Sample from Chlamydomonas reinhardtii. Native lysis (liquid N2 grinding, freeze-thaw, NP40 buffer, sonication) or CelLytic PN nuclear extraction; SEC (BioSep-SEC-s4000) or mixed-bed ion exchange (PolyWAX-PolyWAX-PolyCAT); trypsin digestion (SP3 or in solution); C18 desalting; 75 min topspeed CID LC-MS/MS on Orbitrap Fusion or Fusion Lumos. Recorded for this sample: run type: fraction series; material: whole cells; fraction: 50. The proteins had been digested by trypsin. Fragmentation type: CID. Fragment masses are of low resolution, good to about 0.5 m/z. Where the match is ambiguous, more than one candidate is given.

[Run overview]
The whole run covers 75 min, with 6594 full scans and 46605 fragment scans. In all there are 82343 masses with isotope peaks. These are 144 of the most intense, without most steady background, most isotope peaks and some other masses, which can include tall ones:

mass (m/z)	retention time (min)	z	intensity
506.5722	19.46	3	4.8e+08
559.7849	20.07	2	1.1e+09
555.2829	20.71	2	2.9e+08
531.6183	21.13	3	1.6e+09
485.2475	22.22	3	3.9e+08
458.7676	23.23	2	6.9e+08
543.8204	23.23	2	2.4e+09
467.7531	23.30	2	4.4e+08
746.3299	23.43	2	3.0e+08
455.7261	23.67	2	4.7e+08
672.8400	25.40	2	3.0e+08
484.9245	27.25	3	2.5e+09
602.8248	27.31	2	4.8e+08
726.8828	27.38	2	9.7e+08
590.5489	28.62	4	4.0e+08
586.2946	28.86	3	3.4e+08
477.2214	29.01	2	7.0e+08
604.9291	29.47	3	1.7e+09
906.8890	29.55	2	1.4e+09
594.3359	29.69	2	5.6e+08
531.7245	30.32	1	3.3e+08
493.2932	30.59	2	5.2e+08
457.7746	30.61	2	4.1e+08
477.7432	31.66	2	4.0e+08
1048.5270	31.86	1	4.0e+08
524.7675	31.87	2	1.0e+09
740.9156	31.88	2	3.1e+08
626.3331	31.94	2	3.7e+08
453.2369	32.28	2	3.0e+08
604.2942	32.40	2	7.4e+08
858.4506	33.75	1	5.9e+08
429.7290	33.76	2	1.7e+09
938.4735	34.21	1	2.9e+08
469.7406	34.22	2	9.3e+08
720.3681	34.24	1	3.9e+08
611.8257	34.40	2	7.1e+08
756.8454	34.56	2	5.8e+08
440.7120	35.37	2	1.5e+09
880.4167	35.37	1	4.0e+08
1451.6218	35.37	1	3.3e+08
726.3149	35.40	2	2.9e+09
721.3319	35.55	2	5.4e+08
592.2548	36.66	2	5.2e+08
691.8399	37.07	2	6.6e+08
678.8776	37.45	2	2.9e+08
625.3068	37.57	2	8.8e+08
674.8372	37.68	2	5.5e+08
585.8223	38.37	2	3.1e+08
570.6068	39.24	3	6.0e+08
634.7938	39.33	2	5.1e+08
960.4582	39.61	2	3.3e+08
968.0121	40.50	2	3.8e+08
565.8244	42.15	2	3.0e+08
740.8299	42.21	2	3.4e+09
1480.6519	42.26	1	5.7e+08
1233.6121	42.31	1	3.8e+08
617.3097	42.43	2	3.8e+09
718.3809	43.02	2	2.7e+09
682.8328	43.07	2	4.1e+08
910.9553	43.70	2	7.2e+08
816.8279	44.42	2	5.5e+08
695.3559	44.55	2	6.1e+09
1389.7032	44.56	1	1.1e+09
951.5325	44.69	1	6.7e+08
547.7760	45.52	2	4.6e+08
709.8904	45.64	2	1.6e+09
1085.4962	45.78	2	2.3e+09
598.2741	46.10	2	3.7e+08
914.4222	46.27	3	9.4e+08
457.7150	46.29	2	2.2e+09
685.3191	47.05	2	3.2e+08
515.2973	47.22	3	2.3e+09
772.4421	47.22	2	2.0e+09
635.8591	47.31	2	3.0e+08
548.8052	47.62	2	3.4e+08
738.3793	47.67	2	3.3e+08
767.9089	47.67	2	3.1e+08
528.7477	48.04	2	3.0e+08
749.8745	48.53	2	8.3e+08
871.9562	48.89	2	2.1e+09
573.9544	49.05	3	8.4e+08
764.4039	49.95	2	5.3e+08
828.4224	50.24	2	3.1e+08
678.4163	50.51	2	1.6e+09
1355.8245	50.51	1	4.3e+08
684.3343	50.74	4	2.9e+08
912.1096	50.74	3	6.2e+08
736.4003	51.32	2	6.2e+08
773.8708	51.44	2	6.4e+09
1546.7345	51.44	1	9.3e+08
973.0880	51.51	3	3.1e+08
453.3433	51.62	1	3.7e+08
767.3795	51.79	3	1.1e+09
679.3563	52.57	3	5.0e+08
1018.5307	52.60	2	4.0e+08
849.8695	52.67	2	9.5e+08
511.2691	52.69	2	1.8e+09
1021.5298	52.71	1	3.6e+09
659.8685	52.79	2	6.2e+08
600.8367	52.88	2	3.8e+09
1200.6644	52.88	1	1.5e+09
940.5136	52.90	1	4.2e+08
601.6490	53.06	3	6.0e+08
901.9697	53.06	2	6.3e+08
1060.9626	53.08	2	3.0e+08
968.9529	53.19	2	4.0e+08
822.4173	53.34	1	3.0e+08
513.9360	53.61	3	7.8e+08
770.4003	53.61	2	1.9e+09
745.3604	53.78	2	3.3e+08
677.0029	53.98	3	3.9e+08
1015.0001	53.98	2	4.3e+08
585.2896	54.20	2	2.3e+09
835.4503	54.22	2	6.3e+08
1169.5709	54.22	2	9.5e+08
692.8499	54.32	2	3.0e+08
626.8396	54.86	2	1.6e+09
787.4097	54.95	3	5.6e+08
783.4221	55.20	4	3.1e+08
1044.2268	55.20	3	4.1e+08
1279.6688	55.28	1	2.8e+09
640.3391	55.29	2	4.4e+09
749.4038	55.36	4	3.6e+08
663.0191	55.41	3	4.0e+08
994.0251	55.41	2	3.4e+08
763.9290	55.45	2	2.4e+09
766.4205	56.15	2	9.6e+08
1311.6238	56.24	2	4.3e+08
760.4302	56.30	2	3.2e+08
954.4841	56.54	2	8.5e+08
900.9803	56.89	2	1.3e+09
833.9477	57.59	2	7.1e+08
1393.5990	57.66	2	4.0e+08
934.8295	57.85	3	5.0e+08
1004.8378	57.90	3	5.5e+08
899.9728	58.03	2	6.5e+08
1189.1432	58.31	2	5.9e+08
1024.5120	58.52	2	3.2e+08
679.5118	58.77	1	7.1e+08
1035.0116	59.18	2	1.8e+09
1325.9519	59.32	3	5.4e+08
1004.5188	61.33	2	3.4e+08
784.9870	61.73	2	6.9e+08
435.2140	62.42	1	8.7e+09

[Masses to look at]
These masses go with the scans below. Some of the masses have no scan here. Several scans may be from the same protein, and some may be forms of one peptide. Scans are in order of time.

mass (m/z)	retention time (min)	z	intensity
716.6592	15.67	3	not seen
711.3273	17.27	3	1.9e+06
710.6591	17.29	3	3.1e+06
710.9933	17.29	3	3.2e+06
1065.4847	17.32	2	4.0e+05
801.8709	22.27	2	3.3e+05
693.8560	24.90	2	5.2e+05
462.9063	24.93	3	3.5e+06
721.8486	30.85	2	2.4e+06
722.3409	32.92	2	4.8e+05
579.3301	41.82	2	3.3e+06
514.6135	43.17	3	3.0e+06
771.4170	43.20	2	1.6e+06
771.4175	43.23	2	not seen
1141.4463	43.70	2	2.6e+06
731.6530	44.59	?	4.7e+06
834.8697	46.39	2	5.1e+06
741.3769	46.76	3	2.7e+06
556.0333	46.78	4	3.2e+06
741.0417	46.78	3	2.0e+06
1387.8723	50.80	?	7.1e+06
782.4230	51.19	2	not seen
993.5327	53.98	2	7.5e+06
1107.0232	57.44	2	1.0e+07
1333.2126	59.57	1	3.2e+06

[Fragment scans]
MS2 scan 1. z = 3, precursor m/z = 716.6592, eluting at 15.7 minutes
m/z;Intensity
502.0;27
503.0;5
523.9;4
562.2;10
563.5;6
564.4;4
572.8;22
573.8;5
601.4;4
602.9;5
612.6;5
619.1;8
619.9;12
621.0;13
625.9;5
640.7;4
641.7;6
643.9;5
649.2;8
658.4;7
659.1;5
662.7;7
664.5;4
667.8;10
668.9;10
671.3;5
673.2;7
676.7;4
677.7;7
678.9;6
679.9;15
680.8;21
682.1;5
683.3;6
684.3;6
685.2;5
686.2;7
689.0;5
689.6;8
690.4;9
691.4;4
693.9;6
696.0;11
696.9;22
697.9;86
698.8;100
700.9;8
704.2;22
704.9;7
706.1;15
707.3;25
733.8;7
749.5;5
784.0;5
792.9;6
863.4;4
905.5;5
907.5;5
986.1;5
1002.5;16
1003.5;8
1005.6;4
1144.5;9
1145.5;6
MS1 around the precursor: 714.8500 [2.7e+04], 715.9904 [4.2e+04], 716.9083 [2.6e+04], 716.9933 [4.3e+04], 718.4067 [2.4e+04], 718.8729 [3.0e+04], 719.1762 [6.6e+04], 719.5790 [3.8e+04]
Marked peaks:
| m/z | ion |
|---|---|
| 562.2 | y6 |
| 649.2 | y7 +S |
| 905.5 | y11 |
| 1002.5 | y12 +P |
| 502.0 | y12^2 |
| 683.3 | b7 |
| 1144.5 | b12 |
| 572.8 | b12^2 |
| 679.9 | y16-H2O^2 |
| 1003.5 | y12 iso1 |
| 1145.5 | b12 iso1 |
Peptide: HNAAM[+15.9949]AASESGTPGGAASGTAASR picked at isotope +2 (prob. 70%)
Source protein: Calponin-homology (CH) domain-containing protein (CHLRE_17g720500v5, A0A2K3CQA4), if the peptide is right

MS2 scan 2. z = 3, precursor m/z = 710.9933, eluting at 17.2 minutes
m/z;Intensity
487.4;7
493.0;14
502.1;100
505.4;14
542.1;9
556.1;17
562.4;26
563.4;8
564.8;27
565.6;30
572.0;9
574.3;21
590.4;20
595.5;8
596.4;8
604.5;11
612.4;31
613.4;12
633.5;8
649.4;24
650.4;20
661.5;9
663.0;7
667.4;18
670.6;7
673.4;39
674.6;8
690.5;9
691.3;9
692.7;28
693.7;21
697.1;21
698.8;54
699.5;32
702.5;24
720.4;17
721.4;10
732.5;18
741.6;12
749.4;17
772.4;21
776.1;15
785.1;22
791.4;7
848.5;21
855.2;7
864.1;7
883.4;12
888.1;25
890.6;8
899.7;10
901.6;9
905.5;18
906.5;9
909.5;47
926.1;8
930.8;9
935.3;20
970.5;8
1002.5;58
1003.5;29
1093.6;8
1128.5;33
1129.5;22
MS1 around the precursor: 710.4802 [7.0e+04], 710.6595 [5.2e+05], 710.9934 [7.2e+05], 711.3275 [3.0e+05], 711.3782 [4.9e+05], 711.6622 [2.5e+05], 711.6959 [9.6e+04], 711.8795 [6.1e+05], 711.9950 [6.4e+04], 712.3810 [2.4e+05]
Marked peaks:
| m/z | ion |
|---|---|
| 505.4 | y5 |
| 562.4 | y6 +G |
| 649.4 | y7 +S |
| 720.4 | y8 +A |
| 791.4 | y9 +A |
| 848.5 | y10 +G |
| 905.5 | y11 +G |
| 1002.5 | y12 +P |
| 502.1 | y12^2 |
| 596.4 | b6 |
| 667.4 | b7 +A |
| 883.4 | b9 +SE |
| 970.5 | b10 +S |
| 1128.5 | b12 +GT |
| 564.8 | b12^2 |
| 670.6 | b15^2 +PGG |
| 741.6 | b17^2 +AA |
| 785.1 | b18^2 +S |
| 864.1 | b20^2 +GT |
| 899.7 | b21^2 +A |
| 487.4 | y5-H2O |
| 661.5 | b15-H2O^2 |
| 776.1 | b18-H2O^2 |
| 890.6 | b21-H2O^2 |
| 926.1 | b22-H2O^2 |
| 732.5 | y17^2 or b17-H2O^2 |
| 563.4 | y6 iso1 |
| 721.4 | y8 iso1 |
| 906.5 | y11 iso1 |
| 1003.5 | y12 iso1 |
| 1129.5 | b12 iso1 |
Peptide: HNAAMAASESGTPGGAASGTAASR picked at isotope +1 (prob. 99%)
Source protein: Calponin-homology (CH) domain-containing protein (CHLRE_17g720500v5, A0A2K3CQA4)

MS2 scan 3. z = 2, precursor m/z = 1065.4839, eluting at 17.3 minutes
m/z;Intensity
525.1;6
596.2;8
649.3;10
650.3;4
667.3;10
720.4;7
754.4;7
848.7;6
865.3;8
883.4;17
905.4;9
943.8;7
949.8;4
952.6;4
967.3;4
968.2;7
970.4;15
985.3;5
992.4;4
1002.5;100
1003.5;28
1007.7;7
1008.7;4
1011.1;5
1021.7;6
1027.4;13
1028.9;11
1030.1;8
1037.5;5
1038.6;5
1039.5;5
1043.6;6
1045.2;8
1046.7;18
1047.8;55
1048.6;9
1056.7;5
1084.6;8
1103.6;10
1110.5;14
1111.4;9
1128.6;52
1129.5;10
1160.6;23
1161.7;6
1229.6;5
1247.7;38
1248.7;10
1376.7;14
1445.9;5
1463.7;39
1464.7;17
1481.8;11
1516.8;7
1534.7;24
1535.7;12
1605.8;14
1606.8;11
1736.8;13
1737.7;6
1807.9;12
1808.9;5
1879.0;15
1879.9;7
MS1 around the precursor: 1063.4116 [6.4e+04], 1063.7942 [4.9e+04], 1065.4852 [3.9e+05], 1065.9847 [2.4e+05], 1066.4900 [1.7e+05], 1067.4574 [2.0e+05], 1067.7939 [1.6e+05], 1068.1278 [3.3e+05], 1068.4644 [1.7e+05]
Marked peaks:
| m/z | ion |
|---|---|
| 720.4 | y8 |
| 905.4 | y11 +GGA |
| 1002.5 | y12 +P |
| 1103.6 | y13 +T |
| 1160.6 | y14 +G |
| 1247.7 | y15 +S |
| 1376.7 | y16 +E |
| 1463.7 | y17 +S |
| 1534.7 | y18 +A |
| 1605.8 | y19 +A |
| 1736.8 | y20 +M |
| 1807.9 | y21 +A |
| 1879.0 | y22 +A |
| 525.1 | b5 |
| 596.2 | b6 +A |
| 667.3 | b7 +A |
| 754.4 | b8 +S |
| 883.4 | b9 +E |
| 970.4 | b10 +S |
| 1027.4 | b11 +G |
| 1128.6 | b12 +T |
| 1481.8 | b17 |
| 1229.6 | y15-H2O |
| 1516.8 | y18-H2O |
| 865.3 | b9-H2O |
| 1110.5 | b12-H2O |
| 649.3 | b7-H2O or y7 |
| 1056.7 | parent-H2O^2 |
| 1003.5 | y12 iso1 |
| 1129.5 | b12 iso1 |
| 1161.7 | y14 iso1 |
| 1248.7 | y15 iso1 |
| 1464.7 | y17 iso1 |
| 1535.7 | y18 iso1 |
| 1606.8 | y19 iso1 |
| 1737.7 | y20 iso1 |
| 1808.9 | y21 iso1 |
| 1879.9 | y22 iso1 |
Peptide: HNAAMAASESGTPGGAASGTAASR (prob. 99%)
Source protein: Calponin-homology (CH) domain-containing protein (CHLRE_17g720500v5, A0A2K3CQA4)

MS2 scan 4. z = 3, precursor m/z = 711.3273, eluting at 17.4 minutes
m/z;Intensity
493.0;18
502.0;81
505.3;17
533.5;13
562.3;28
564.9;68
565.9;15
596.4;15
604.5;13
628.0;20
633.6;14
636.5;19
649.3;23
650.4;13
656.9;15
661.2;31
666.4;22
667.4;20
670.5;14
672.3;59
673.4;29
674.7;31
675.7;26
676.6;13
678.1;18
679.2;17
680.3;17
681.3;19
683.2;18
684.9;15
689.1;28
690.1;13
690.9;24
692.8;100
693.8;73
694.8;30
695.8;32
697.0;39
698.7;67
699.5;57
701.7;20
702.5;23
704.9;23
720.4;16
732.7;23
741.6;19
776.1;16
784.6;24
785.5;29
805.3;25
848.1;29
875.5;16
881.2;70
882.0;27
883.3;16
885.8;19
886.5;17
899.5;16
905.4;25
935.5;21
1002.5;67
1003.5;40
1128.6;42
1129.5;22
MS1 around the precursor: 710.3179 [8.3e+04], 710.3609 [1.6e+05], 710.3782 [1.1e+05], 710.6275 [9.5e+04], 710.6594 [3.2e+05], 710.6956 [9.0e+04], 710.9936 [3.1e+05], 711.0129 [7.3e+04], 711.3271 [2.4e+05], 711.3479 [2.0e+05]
Marked peaks:
| m/z | ion |
|---|---|
| 505.3 | y5 |
| 562.3 | y6 +G |
| 649.3 | y7 +S |
| 720.4 | y8 +A |
| 905.4 | y11 +GGA |
| 1002.5 | y12 +P |
| 502.0 | y12^2 |
| 689.1 | y16^2 |
| 596.4 | b6 |
| 883.3 | b9 +ASE |
| 1128.6 | b12 +SGT |
| 564.9 | b12^2 |
| 670.5 | b15^2 +PGG |
| 741.6 | b17^2 +AA |
| 899.5 | b21^2 |
| 697.0 | b16-H2O^2 |
| 704.9 | parent-H2O^3 |
| 1003.5 | y12 iso1 |
| 1129.5 | b12 iso1 |
Peptide: HNAAMAASESGTPGGAASGTAASR picked at isotope +2 (prob. 99%)
Source protein: Calponin-homology (CH) domain-containing protein (CHLRE_17g720500v5, A0A2K3CQA4)

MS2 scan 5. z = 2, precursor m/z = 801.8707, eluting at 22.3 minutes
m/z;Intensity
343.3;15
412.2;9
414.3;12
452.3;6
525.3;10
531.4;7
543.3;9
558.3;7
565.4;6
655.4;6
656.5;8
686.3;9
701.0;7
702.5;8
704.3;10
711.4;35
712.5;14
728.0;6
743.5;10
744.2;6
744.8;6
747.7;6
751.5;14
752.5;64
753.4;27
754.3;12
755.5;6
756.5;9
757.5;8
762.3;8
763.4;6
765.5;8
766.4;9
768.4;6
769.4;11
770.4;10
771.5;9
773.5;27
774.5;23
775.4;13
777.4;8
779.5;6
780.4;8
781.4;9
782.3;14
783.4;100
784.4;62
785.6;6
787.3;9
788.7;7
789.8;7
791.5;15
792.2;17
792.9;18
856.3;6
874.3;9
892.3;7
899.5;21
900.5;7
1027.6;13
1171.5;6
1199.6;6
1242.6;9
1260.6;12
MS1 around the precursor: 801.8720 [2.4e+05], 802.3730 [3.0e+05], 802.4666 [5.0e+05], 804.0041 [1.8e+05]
Marked peaks:
| m/z | ion |
|---|---|
| 343.3 | y3 +PAR |
| 414.3 | y4 +A |
| 711.4 | y7 +PSL |
| 899.5 | y9 +TS |
| 1027.6 | y11 +GA |
| 1199.6 | y13 +GD |
| 701.0 | y16^2 +GGS |
| 704.3 | b9 |
| 892.3 | b11 +TS |
| 1260.6 | b15 |
| 780.4 | y8-H2O |
| 781.4 | y8-NH3 |
| 558.3 | b7-H2O |
| 686.3 | b9-H2O |
| 787.3 | b10-H2O |
| 874.3 | b11-H2O |
| 1171.5 | b14-H2O |
| 1242.6 | b15-H2O |
| 792.9 | parent-H2O^2 |
| 712.5 | y7 iso1 |
| 900.5 | y9 iso1 |
Peptide: SN[+0.9840]GGSGDGATSPSLAPAR (prob. 85%)
Source protein: Calponin-homology (CH) domain-containing protein (CHLRE_17g720500v5, A0A2K3CQA4)

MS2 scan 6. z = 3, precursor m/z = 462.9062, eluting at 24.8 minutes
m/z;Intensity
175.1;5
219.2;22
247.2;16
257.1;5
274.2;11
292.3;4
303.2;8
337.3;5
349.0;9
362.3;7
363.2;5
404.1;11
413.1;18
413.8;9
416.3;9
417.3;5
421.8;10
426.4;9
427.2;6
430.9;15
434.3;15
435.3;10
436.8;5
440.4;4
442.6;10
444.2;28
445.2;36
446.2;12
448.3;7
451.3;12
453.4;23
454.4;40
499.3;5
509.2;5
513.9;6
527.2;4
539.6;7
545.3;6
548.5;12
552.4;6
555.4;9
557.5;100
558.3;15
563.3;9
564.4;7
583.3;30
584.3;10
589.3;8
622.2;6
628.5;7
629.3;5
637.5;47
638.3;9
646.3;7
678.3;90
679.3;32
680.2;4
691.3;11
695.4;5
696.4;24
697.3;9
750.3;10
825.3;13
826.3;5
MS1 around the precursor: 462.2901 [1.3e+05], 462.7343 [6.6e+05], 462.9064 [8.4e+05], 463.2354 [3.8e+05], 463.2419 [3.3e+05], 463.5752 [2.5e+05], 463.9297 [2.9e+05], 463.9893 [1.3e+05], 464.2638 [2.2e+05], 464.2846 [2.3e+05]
Marked peaks:
| m/z | ion |
|---|---|
| 583.3 | y5 |
| 292.3 | y5^2 |
| 696.4 | y6 +L |
| 349.0 | y6^2 |
| 413.1 | y7^2 +Q |
| 513.9 | y9^2 +TT |
| 557.5 | y10^2 +S |
| 637.5 | y11^2 +C[+57.0215] |
| 274.2 | b2 +LC[+57.0215] |
| 563.3 | b5 +STT |
| 691.3 | b6 +Q |
| 454.4 | y8-H2O^2 |
| 444.2 | b4-H2O |
| 545.3 | b5-H2O |
| 555.4 | b10-H2O^2 |
| 451.3 | y4-NH3 or b8-H2O^2 |
| 584.3 | y5 iso1 |
| 697.3 | y6 iso1 |
Peptide: LC[+57.0215]STTQLDAHLK (prob. 99%)
Source protein: Calponin-homology (CH) domain-containing protein (CHLRE_17g720500v5, A0A2K3CQA4)

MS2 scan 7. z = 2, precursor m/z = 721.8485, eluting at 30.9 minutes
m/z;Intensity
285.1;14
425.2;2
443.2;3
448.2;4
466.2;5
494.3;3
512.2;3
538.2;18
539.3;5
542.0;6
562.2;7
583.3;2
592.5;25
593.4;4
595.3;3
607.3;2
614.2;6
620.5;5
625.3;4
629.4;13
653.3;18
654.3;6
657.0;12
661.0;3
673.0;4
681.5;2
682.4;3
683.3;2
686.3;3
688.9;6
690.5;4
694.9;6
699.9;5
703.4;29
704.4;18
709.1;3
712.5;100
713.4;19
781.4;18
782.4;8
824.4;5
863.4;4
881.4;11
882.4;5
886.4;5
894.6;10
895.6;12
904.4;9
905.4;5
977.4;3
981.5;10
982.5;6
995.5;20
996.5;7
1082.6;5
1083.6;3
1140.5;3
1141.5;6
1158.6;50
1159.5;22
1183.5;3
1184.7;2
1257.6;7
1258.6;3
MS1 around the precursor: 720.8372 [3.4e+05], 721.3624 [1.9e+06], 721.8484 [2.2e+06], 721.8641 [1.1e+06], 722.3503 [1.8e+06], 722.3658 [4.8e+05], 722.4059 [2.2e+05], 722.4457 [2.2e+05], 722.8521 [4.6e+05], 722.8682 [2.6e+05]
Marked peaks:
| m/z | ion |
|---|---|
| 466.2 | y4 |
| 595.3 | y5 +E |
| 824.4 | y8 +TGA |
| 881.4 | y9 +G |
| 995.5 | y10 +N |
| 1158.6 | y11 +Y |
| 1257.6 | y12 +V |
| 629.4 | y12^2 |
| 285.1 | b3 +NAV |
| 562.2 | b5 +YN |
| 863.4 | y9-H2O |
| 1140.5 | y11-H2O |
| 1141.5 | y11-NH3 |
| 712.5 | parent-H2O^2 |
| 882.4 | y9 iso1 |
| 996.5 | y10 iso1 |
| 1159.5 | y11 iso1 |
| 1258.6 | y12 iso1 |
Peptide: NAVYNGTGAETFAK (prob. 99%)
Source protein: Calponin-homology (CH) domain-containing protein (CHLRE_17g720500v5, A0A2K3CQA4)

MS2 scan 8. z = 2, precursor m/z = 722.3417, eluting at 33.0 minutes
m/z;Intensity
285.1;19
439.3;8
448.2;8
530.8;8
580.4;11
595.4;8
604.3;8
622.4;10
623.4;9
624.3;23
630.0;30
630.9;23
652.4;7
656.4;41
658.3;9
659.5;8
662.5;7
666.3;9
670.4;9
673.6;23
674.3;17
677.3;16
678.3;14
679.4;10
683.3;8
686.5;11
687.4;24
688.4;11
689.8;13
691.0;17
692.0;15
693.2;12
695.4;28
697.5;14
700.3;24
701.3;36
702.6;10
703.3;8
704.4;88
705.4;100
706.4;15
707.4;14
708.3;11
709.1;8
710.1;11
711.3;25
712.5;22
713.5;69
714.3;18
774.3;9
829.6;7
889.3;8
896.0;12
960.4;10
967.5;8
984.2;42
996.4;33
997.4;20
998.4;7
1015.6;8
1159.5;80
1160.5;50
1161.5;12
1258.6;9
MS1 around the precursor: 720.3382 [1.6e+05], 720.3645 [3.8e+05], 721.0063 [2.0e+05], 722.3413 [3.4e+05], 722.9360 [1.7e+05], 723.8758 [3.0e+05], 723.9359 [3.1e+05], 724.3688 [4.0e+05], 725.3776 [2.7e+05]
Marked peaks:
| m/z | ion |
|---|---|
| 595.4 | y5 |
| 666.3 | y6 +A |
| 996.4 | y10 |
| 1159.5 | y11 +Y |
| 580.4 | y11^2 |
| 1258.6 | y12 +V |
| 630.0 | y12^2 |
| 285.1 | b3 +NAV |
| 448.2 | b4 +Y |
| 656.4 | y13-H2O^2 |
| 703.3 | b7-H2O |
| 960.4 | b10-H2O |
| 713.5 | parent-H2O^2 |
| 997.4 | y10 iso1 |
| 1160.5 | y11 iso1 |
Peptide: NAVYN[+0.9840]GTGAETFAK (prob. 50%)
Source protein: Calponin-homology (CH) domain-containing protein (CHLRE_17g720500v5, A0A2K3CQA4), if the peptide is right

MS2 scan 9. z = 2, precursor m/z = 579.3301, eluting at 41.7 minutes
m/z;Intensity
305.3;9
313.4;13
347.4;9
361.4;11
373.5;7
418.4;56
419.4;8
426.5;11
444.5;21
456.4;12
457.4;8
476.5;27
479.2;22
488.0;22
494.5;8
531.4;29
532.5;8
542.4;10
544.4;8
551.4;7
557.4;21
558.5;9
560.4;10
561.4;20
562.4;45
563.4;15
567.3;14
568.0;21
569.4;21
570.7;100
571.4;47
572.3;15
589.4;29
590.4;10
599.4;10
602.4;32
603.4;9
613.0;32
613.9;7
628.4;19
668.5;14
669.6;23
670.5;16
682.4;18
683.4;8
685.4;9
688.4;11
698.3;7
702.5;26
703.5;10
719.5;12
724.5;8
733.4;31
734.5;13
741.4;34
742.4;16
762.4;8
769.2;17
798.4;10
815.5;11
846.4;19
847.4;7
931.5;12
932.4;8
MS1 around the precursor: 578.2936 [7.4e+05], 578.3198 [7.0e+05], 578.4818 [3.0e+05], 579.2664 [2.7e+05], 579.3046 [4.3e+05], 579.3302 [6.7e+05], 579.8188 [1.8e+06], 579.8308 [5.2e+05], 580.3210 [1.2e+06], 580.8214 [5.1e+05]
Marked peaks:
| m/z | ion |
|---|---|
| 589.4 | y5 |
| 702.5 | y6 +L |
| 815.5 | y7 +L |
| 456.4 | b5 |
| 569.4 | b6 +L |
| 682.4 | b7 +L |
| 685.4 | y6-NH3 |
| 551.4 | b6-H2O |
| 570.7 | parent-H2O^2 |
| 590.4 | y5 iso1 |
| 683.4 | b7 iso1 |
| 703.5 | y6 iso1 |
Peptide: AEAALLLETAR (prob. 99%)
Source protein: Calponin-homology (CH) domain-containing protein (CHLRE_17g720500v5, A0A2K3CQA4)

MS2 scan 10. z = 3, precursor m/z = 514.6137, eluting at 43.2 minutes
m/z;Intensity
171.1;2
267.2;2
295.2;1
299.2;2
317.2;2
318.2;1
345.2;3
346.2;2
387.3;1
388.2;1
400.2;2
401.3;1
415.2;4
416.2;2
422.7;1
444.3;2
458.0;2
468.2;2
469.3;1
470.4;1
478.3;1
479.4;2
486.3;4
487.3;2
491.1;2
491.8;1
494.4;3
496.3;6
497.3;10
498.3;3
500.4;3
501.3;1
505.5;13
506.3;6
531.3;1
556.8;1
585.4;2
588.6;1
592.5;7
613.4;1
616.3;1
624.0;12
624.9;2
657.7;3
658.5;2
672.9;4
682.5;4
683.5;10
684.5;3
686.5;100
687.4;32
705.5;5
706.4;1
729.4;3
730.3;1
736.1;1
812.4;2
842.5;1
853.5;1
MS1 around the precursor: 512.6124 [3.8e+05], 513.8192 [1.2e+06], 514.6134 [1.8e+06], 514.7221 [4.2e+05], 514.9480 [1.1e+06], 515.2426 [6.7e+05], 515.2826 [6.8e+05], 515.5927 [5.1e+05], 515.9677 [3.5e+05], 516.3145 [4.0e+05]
Marked peaks:
| m/z | ion |
|---|---|
| 592.5 | y11^2 |
| 686.5 | y13^2 +GM |
| 491.1 | y14^3 +V |
| 705.5 | b7 |
| 267.2 | y2-NH3 |
| 706.4 | b7 iso1 |
Peptide: AVGMAQFALAQGIHK (prob. 90%)
Source protein: Calponin-homology (CH) domain-containing protein (CHLRE_17g720500v5, A0A2K3CQA4)

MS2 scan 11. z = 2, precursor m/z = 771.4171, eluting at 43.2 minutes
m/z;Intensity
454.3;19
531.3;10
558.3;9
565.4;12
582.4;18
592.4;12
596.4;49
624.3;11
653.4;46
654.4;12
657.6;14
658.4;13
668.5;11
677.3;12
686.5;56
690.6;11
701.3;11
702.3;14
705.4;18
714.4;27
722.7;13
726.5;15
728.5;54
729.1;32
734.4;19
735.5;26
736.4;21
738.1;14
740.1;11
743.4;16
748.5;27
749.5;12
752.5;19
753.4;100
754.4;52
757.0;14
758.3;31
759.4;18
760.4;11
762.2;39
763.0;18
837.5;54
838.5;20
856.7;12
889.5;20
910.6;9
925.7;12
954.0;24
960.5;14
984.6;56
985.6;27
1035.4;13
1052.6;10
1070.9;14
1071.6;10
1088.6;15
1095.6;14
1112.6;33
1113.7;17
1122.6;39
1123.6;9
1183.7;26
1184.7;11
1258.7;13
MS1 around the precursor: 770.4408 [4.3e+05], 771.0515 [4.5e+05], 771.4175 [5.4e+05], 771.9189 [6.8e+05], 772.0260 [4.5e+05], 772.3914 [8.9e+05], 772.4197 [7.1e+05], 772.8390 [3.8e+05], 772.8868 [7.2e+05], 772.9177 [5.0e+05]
The same neutral mass as scan 10, in a different charge state and at about the same time. Recurring here: scan 10's b7, y11^2 and y13^2.
Marked peaks:
| m/z | ion |
|---|---|
| 454.3 | y4 |
| 582.4 | y5 +Q |
| 653.4 | y6 +A |
| 837.5 | y8 +AL |
| 984.6 | y9 +F |
| 1112.6 | y10 +Q |
| 1183.7 | y11 +A |
| 592.4 | y11^2 |
| 686.5 | y13^2 +GM |
| 558.3 | b6 |
| 705.4 | b7 +F |
| 889.5 | b9 +AL |
| 960.5 | b10 +A |
| 1088.6 | b11 +Q |
| 1258.7 | b13 +GI |
| 565.4 | y5-NH3 |
| 1095.6 | y10-NH3 |
| 762.2 | parent-H2O^2 |
| 654.4 | y6 iso1 |
| 838.5 | y8 iso1 |
| 985.6 | y9 iso1 |
| 1113.7 | y10 iso1 |
| 1184.7 | y11 iso1 |
Peptide: AVGMAQFALAQGIHK (prob. 99%)
Source protein: Calponin-homology (CH) domain-containing protein (CHLRE_17g720500v5, A0A2K3CQA4)

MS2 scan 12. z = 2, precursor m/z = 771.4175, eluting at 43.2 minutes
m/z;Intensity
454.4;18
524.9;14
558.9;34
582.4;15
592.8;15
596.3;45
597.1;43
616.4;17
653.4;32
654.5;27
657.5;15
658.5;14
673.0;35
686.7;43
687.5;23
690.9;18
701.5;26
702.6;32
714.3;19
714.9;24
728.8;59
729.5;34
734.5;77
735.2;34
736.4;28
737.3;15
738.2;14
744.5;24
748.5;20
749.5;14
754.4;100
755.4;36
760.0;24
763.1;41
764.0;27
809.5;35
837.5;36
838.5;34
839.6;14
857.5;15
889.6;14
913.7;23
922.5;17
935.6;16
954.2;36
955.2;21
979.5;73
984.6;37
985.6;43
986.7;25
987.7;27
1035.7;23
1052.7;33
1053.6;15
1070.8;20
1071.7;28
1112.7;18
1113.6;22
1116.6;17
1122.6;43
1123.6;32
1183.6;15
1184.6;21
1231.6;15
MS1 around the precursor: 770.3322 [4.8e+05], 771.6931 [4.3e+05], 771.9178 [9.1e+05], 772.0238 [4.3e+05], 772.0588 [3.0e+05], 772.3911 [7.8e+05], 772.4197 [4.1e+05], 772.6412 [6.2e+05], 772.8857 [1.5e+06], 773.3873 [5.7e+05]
The same precursor as scan 11 and at about the same time. Shared peaks include that scan's y4, y5, y6, y8, y9, y10, y11 and y13^2.
Marked peaks:
| m/z | ion |
|---|---|
| 454.4 | y4 |
| 582.4 | y5 +Q |
| 653.4 | y6 +A |
| 837.5 | y8 +AL |
| 984.6 | y9 +F |
| 1112.7 | y10 +Q |
| 1183.6 | y11 +A |
| 686.7 | y13^2 +GM |
| 889.6 | b9 |
Peptide: AVGMAQFALAQGIHK (prob. 99%)
Source protein: Calponin-homology (CH) domain-containing protein (CHLRE_17g720500v5, A0A2K3CQA4)

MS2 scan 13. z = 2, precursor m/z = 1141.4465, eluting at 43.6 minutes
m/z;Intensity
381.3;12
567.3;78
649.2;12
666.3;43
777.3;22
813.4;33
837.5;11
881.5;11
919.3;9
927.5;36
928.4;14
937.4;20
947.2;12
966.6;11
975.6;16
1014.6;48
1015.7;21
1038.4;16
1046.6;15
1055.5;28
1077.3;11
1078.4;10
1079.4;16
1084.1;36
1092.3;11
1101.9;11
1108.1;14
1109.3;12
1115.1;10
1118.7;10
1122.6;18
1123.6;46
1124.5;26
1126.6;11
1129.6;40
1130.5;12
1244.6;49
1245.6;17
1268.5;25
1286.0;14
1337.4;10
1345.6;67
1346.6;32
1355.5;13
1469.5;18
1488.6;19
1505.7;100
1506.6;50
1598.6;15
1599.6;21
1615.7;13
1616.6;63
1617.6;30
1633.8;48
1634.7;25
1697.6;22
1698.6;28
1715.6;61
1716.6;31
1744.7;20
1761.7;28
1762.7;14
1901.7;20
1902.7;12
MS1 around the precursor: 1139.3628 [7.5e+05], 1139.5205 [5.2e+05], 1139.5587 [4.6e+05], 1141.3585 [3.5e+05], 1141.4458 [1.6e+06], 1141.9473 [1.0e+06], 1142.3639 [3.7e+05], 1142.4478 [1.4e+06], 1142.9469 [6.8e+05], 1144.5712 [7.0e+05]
Marked peaks:
| m/z | ion |
|---|---|
| 381.3 | y3 +YAK |
| 567.3 | y5 +GE |
| 666.3 | y6 +V |
| 813.4 | y7 +F |
| 927.5 | y8 +N |
| 1014.6 | y9 +S |
| 1129.6 | y10 +D |
| 1244.6 | y11 +D |
| 1345.6 | y12 +T |
| 1505.7 | y13 +C[+57.0215] |
| 1633.8 | y14 +Q |
| 1761.7 | y15 +Q |
| 881.5 | y15^2 |
| 947.2 | y16^2 +M |
| 975.6 | y17^2 +G |
| 1055.5 | y18^2 +C[+57.0215] |
| 1084.1 | y19^2 +G |
| 649.2 | b6 |
| 777.3 | b7 +Q |
| 937.4 | b8 +C[+57.0215] |
| 1038.4 | b9 +T |
| 1268.5 | b11 +DD |
| 1355.5 | b12 +S |
| 1469.5 | b13 +N |
| 1616.6 | b14 +F |
| 1715.6 | b15 +V |
| 1901.7 | b17 +GE |
| 1488.6 | y13-NH3 |
| 1615.7 | y14-H2O |
| 919.3 | b8-H2O |
| 1337.4 | b12-H2O |
| 1598.6 | b14-H2O |
| 1599.6 | b14-NH3 |
| 1697.6 | b15-H2O |
| 1698.6 | b15-NH3 |
| 1744.7 | a16 or y15-NH3 |
| 928.4 | y8 iso1 |
| 1015.7 | y9 iso1 |
| 1130.5 | y10 iso1 |
| 1245.6 | y11 iso1 |
| 1346.6 | y12 iso1 |
| 1506.6 | y13 iso1 |
| 1617.6 | b14 iso1 |
| 1634.7 | y14 iso1 |
| 1716.6 | b15 iso1 |
| 1762.7 | y15 iso1 |
| 1902.7 | b17 iso1 |
Peptide: DGC[+57.0215]GMQQC[+57.0215]TDDSNFVGEYAK (prob. 99%)
Source protein: Calponin-homology (CH) domain-containing protein (CHLRE_17g720500v5, A0A2K3CQA4)

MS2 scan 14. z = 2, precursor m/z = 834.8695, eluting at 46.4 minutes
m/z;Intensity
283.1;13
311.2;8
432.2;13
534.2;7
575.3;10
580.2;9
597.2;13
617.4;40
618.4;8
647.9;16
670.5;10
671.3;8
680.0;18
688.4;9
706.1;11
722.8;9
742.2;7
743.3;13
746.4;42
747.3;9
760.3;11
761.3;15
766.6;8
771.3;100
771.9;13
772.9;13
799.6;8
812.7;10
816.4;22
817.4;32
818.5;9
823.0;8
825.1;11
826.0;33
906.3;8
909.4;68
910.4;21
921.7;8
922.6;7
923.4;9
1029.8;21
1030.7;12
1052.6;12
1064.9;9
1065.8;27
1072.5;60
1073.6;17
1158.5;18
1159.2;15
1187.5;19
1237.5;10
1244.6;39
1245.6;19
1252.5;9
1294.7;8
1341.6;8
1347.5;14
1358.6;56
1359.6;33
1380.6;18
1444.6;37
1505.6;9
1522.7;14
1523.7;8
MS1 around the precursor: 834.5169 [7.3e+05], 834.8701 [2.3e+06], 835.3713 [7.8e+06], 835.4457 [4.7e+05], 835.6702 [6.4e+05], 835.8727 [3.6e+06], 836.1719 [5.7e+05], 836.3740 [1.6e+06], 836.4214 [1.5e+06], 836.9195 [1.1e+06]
Marked peaks:
| m/z | ion |
|---|---|
| 432.2 | y3 +WVK |
| 617.4 | y5 +GQ |
| 746.4 | y6 +E |
| 909.4 | y7 +Y |
| 1072.5 | y8 +Y |
| 1187.5 | y9 +D |
| 1244.6 | y10 +G |
| 1358.6 | y11 +N |
| 680.0 | y11^2 |
| 761.3 | y12^2 +Y |
| 311.2 | b2 +FY |
| 597.2 | b5 +NGD |
| 760.3 | b6 +Y |
| 923.4 | b7 +Y |
| 1052.6 | b8 +E |
| 1237.5 | b10 +GQ |
| 1522.7 | b12 +WV |
| 1341.6 | y11-NH3 |
| 580.2 | b5-NH3 |
| 742.2 | b6-H2O |
| 743.3 | b6-NH3 |
| 906.3 | b7-NH3 |
| 1505.6 | b12-NH3 |
| 283.1 | a2 |
| 826.0 | parent-H2O^2 |
| 618.4 | y5 iso1 |
| 747.3 | y6 iso1 |
| 910.4 | y7 iso1 |
| 1073.6 | y8 iso1 |
| 1245.6 | y10 iso1 |
| 1359.6 | y11 iso1 |
| 1523.7 | b12 iso1 |
Peptide: FYNGDYYEGQWVK (prob. 99%)
Source protein: Calponin-homology (CH) domain-containing protein (CHLRE_17g720500v5, A0A2K3CQA4)

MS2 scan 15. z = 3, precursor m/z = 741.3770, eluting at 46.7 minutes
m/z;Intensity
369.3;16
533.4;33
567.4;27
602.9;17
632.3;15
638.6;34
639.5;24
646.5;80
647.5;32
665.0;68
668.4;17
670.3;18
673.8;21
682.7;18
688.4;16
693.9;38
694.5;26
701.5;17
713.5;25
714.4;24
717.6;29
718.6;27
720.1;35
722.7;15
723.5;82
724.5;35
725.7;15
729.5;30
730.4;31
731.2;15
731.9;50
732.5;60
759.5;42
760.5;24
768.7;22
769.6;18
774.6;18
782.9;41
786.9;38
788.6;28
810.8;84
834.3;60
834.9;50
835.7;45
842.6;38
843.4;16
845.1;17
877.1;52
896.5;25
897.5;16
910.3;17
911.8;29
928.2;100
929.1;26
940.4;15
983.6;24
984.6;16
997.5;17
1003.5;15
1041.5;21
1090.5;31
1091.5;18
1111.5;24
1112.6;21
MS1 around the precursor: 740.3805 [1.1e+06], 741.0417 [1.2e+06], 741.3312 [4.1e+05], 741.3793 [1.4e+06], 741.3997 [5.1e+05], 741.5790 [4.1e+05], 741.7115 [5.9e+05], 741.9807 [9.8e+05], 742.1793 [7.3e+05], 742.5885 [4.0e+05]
Marked peaks:
| m/z | ion |
|---|---|
| 533.4 | y5 |
| 646.5 | y6 +L |
| 759.5 | y7 +I |
| 896.5 | y8 +H |
| 983.6 | y9 +S |
| 1111.5 | y10 +Q |
| 670.3 | y13^2 +GGI |
| 713.5 | y14^2 +S |
| 834.9 | y16^2 +DQ |
| 928.2 | y17^2 +W |
| 665.0 | y18^3 +H |
| 693.9 | y19^3 +S |
| 717.6 | y20^3 +A |
| 668.4 | b6 |
| 940.4 | b9 +QSG |
| 997.5 | b10 +G |
| 731.9 | b14^2 |
| 788.6 | b15^2 +I |
| 845.1 | b16^2 +L |
| 647.5 | y6 iso1 |
| 760.5 | y7 iso1 |
| 897.5 | y8 iso1 |
| 984.6 | y9 iso1 |
| 1112.6 | y10 iso1 |
Peptide: AASHWDQSGGIQSHILSALSR picked at isotope +1 (prob. 99%)
Source protein: Calponin-homology (CH) domain-containing protein (CHLRE_17g720500v5, A0A2K3CQA4)

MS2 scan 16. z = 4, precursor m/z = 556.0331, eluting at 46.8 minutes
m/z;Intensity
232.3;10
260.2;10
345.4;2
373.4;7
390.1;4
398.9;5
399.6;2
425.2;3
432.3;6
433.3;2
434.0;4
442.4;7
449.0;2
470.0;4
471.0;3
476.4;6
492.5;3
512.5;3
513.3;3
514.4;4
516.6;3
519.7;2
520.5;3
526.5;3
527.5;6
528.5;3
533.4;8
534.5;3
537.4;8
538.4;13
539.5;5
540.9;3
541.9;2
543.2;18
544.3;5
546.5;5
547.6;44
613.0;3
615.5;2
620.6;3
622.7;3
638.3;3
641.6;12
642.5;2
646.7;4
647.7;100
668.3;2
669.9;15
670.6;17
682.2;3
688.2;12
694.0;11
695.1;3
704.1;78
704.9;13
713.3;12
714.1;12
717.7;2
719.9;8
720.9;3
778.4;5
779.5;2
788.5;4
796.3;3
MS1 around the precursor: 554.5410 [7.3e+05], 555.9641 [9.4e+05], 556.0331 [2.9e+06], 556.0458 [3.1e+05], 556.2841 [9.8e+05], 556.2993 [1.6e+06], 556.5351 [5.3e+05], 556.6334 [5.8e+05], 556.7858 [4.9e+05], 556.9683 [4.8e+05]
Marked peaks:
| m/z | ion |
|---|---|
| 533.4 | y5 |
| 641.6 | y12^2 |
| 669.9 | y13^2 +G |
| 713.3 | y14^2 +S |
| 694.0 | y19^3 |
| 668.3 | b6 |
| 796.3 | b7 +Q |
| 547.6 | y10-H2O^2 or b11-NH3^2 |
| 534.5 | y5 iso1 |
Peptide: AASHWDQSGGIQSHILSALSR (prob. 99%)
Source protein: Calponin-homology (CH) domain-containing protein (CHLRE_17g720500v5, A0A2K3CQA4)

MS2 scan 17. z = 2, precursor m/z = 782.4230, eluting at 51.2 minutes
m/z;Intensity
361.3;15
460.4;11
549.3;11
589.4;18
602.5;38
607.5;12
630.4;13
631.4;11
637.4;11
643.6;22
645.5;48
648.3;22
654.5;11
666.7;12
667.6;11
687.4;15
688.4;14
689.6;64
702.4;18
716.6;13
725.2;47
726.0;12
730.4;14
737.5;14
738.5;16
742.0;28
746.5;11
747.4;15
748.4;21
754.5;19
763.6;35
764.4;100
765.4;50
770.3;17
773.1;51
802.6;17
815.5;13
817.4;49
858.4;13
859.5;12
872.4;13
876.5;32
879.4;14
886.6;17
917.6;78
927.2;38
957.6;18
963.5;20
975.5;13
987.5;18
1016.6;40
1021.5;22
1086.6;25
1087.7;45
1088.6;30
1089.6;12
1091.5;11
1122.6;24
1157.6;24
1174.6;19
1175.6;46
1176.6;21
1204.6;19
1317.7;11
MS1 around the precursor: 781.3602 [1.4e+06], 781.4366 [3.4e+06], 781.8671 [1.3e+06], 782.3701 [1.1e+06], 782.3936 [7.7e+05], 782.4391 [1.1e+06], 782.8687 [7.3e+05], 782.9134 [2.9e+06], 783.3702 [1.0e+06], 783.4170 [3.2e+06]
Against scan 9, the neutral mass is about 406.19 Da heavier. The peaks in common include that scan's y5, y6 and y7. Moved by the same mass: scan 9's b6 to 975.5 (b9 here).
Marked peaks:
| m/z | ion |
|---|---|
| 589.4 | y5 |
| 702.4 | y6 +L |
| 815.5 | y7 +L |
| 886.6 | y8 +A |
| 957.6 | y9 +A |
| 1086.6 | y10 +E |
| 1157.6 | y11 +A |
| 643.6 | y12^2 +K |
| 725.2 | y13^2 +Y |
| 607.5 | b5 |
| 975.5 | b9 |
| 773.1 | parent-H2O^2 |
Peptide: DYKAEAALLLETAR (prob. 99%)
Source protein: Calponin-homology (CH) domain-containing protein (CHLRE_17g720500v5, A0A2K3CQA4)

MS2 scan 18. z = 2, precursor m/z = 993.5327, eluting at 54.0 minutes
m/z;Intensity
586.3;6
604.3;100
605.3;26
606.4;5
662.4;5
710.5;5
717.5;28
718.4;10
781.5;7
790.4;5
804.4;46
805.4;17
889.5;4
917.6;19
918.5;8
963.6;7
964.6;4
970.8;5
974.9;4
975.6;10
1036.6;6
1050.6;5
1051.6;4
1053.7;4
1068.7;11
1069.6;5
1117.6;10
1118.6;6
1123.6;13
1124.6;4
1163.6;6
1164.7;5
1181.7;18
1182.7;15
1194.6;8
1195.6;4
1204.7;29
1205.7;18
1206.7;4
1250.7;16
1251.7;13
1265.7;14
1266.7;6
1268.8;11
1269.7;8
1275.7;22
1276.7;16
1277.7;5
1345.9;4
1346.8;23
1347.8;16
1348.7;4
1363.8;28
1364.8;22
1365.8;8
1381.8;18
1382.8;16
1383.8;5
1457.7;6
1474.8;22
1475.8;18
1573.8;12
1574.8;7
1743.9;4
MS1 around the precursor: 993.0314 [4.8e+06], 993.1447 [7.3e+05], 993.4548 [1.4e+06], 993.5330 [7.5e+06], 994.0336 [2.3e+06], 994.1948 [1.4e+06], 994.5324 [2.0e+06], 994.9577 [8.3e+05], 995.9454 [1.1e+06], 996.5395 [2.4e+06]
Marked peaks:
| m/z | ion |
|---|---|
| 604.3 | y6 |
| 717.5 | y7 +L |
| 804.4 | y8 +S |
| 917.6 | y9 +L |
| 1117.6 | y11 +EA |
| 1204.7 | y12 +S |
| 1275.7 | y13 +A |
| 1346.8 | y14 +A |
| 1474.8 | y15 +Q |
| 1573.8 | y16 +V |
| 1743.9 | y18 +GL |
| 710.5 | b7 |
| 781.5 | b8 +A |
| 1068.7 | b11 +SEA |
| 1181.7 | b12 +L |
| 1268.8 | b13 +S |
| 1381.8 | b14 +L |
| 586.3 | y6-H2O |
| 1457.7 | y15-NH3 |
| 1050.6 | b11-H2O |
| 1163.6 | b12-H2O |
| 1250.7 | b13-H2O |
| 1363.8 | b14-H2O |
| 605.3 | y6 iso1 |
| 718.4 | y7 iso1 |
| 805.4 | y8 iso1 |
| 918.5 | y9 iso1 |
| 1069.6 | b11 iso1 |
| 1118.6 | y11 iso1 |
| 1182.7 | b12 iso1 |
| 1205.7 | y12 iso1 |
| 1269.7 | b13 iso1 |
| 1276.7 | y13 iso1 |
| 1347.8 | y14 iso1 |
| 1382.8 | b14 iso1 |
| 1475.8 | y15 iso1 |
| 1574.8 | y16 iso1 |
Peptide: LQGLVQAASEALSLPSGESK picked at isotope +1 (prob. 99%)
Source protein: Calponin-homology (CH) domain-containing protein (CHLRE_17g720500v5, A0A2K3CQA4)

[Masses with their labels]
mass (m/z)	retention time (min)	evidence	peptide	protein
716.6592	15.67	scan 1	HNAAM[+15.9949]AASESGTPGGAASGTAASR picked at isotope +2 (uncertain)	Calponin-homology (CH) domain-containing protein (A0A2K3CQA4), if the peptide is right
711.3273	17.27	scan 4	HNAAMAASESGTPGGAASGTAASR picked at isotope +2	Calponin-homology (CH) domain-containing protein (A0A2K3CQA4)
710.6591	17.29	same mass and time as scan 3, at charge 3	HNAAMAASESGTPGGAASGTAASR	Calponin-homology (CH) domain-containing protein (A0A2K3CQA4)
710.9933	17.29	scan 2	HNAAMAASESGTPGGAASGTAASR picked at isotope +1	Calponin-homology (CH) domain-containing protein (A0A2K3CQA4)
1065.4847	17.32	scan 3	HNAAMAASESGTPGGAASGTAASR	Calponin-homology (CH) domain-containing protein (A0A2K3CQA4)
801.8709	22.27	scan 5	SN[+0.9840]GGSGDGATSPSLAPAR	Calponin-homology (CH) domain-containing protein (A0A2K3CQA4)
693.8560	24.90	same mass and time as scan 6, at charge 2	LC[+57.0215]STTQLDAHLK	Calponin-homology (CH) domain-containing protein (A0A2K3CQA4)
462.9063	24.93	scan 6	LC[+57.0215]STTQLDAHLK	Calponin-homology (CH) domain-containing protein (A0A2K3CQA4)
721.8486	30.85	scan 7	NAVYNGTGAETFAK	Calponin-homology (CH) domain-containing protein (A0A2K3CQA4)
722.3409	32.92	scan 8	NAVYN[+0.9840]GTGAETFAK (uncertain)	Calponin-homology (CH) domain-containing protein (A0A2K3CQA4), if the peptide is right
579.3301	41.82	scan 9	AEAALLLETAR	Calponin-homology (CH) domain-containing protein (A0A2K3CQA4)
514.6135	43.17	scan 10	AVGMAQFALAQGIHK	Calponin-homology (CH) domain-containing protein (A0A2K3CQA4)
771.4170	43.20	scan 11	AVGMAQFALAQGIHK	Calponin-homology (CH) domain-containing protein (A0A2K3CQA4)
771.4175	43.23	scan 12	AVGMAQFALAQGIHK	Calponin-homology (CH) domain-containing protein (A0A2K3CQA4)
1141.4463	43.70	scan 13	DGC[+57.0215]GMQQC[+57.0215]TDDSNFVGEYAK	Calponin-homology (CH) domain-containing protein (A0A2K3CQA4)
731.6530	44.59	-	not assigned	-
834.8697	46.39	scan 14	FYNGDYYEGQWVK	Calponin-homology (CH) domain-containing protein (A0A2K3CQA4)
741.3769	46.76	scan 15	AASHWDQSGGIQSHILSALSR picked at isotope +1	Calponin-homology (CH) domain-containing protein (A0A2K3CQA4)
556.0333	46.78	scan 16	AASHWDQSGGIQSHILSALSR	Calponin-homology (CH) domain-containing protein (A0A2K3CQA4)
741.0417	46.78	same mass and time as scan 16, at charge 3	AASHWDQSGGIQSHILSALSR	Calponin-homology (CH) domain-containing protein (A0A2K3CQA4)
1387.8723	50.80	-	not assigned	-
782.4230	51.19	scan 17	DYKAEAALLLETAR	Calponin-homology (CH) domain-containing protein (A0A2K3CQA4)
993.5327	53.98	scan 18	LQGLVQAASEALSLPSGESK picked at isotope +1	Calponin-homology (CH) domain-containing protein (A0A2K3CQA4)
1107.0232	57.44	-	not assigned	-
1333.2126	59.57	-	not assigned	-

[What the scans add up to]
- Scans 2, 3, 4, 5, 6, 7, 9, 10, 11, 12, 13, 14, 15, 16, 17 and 18: 11 peptides of Calponin-homology (CH) domain-containing protein (CHLRE_17g720500v5, A0A2K3CQA4). These scans cover residues 807-838, 844-863, 891-917, 929-952, 1025-1038, 1059-1071, 1075-1094 and 1218-1238 of its 1288 residues. Scans 1 and 8 may belong here too.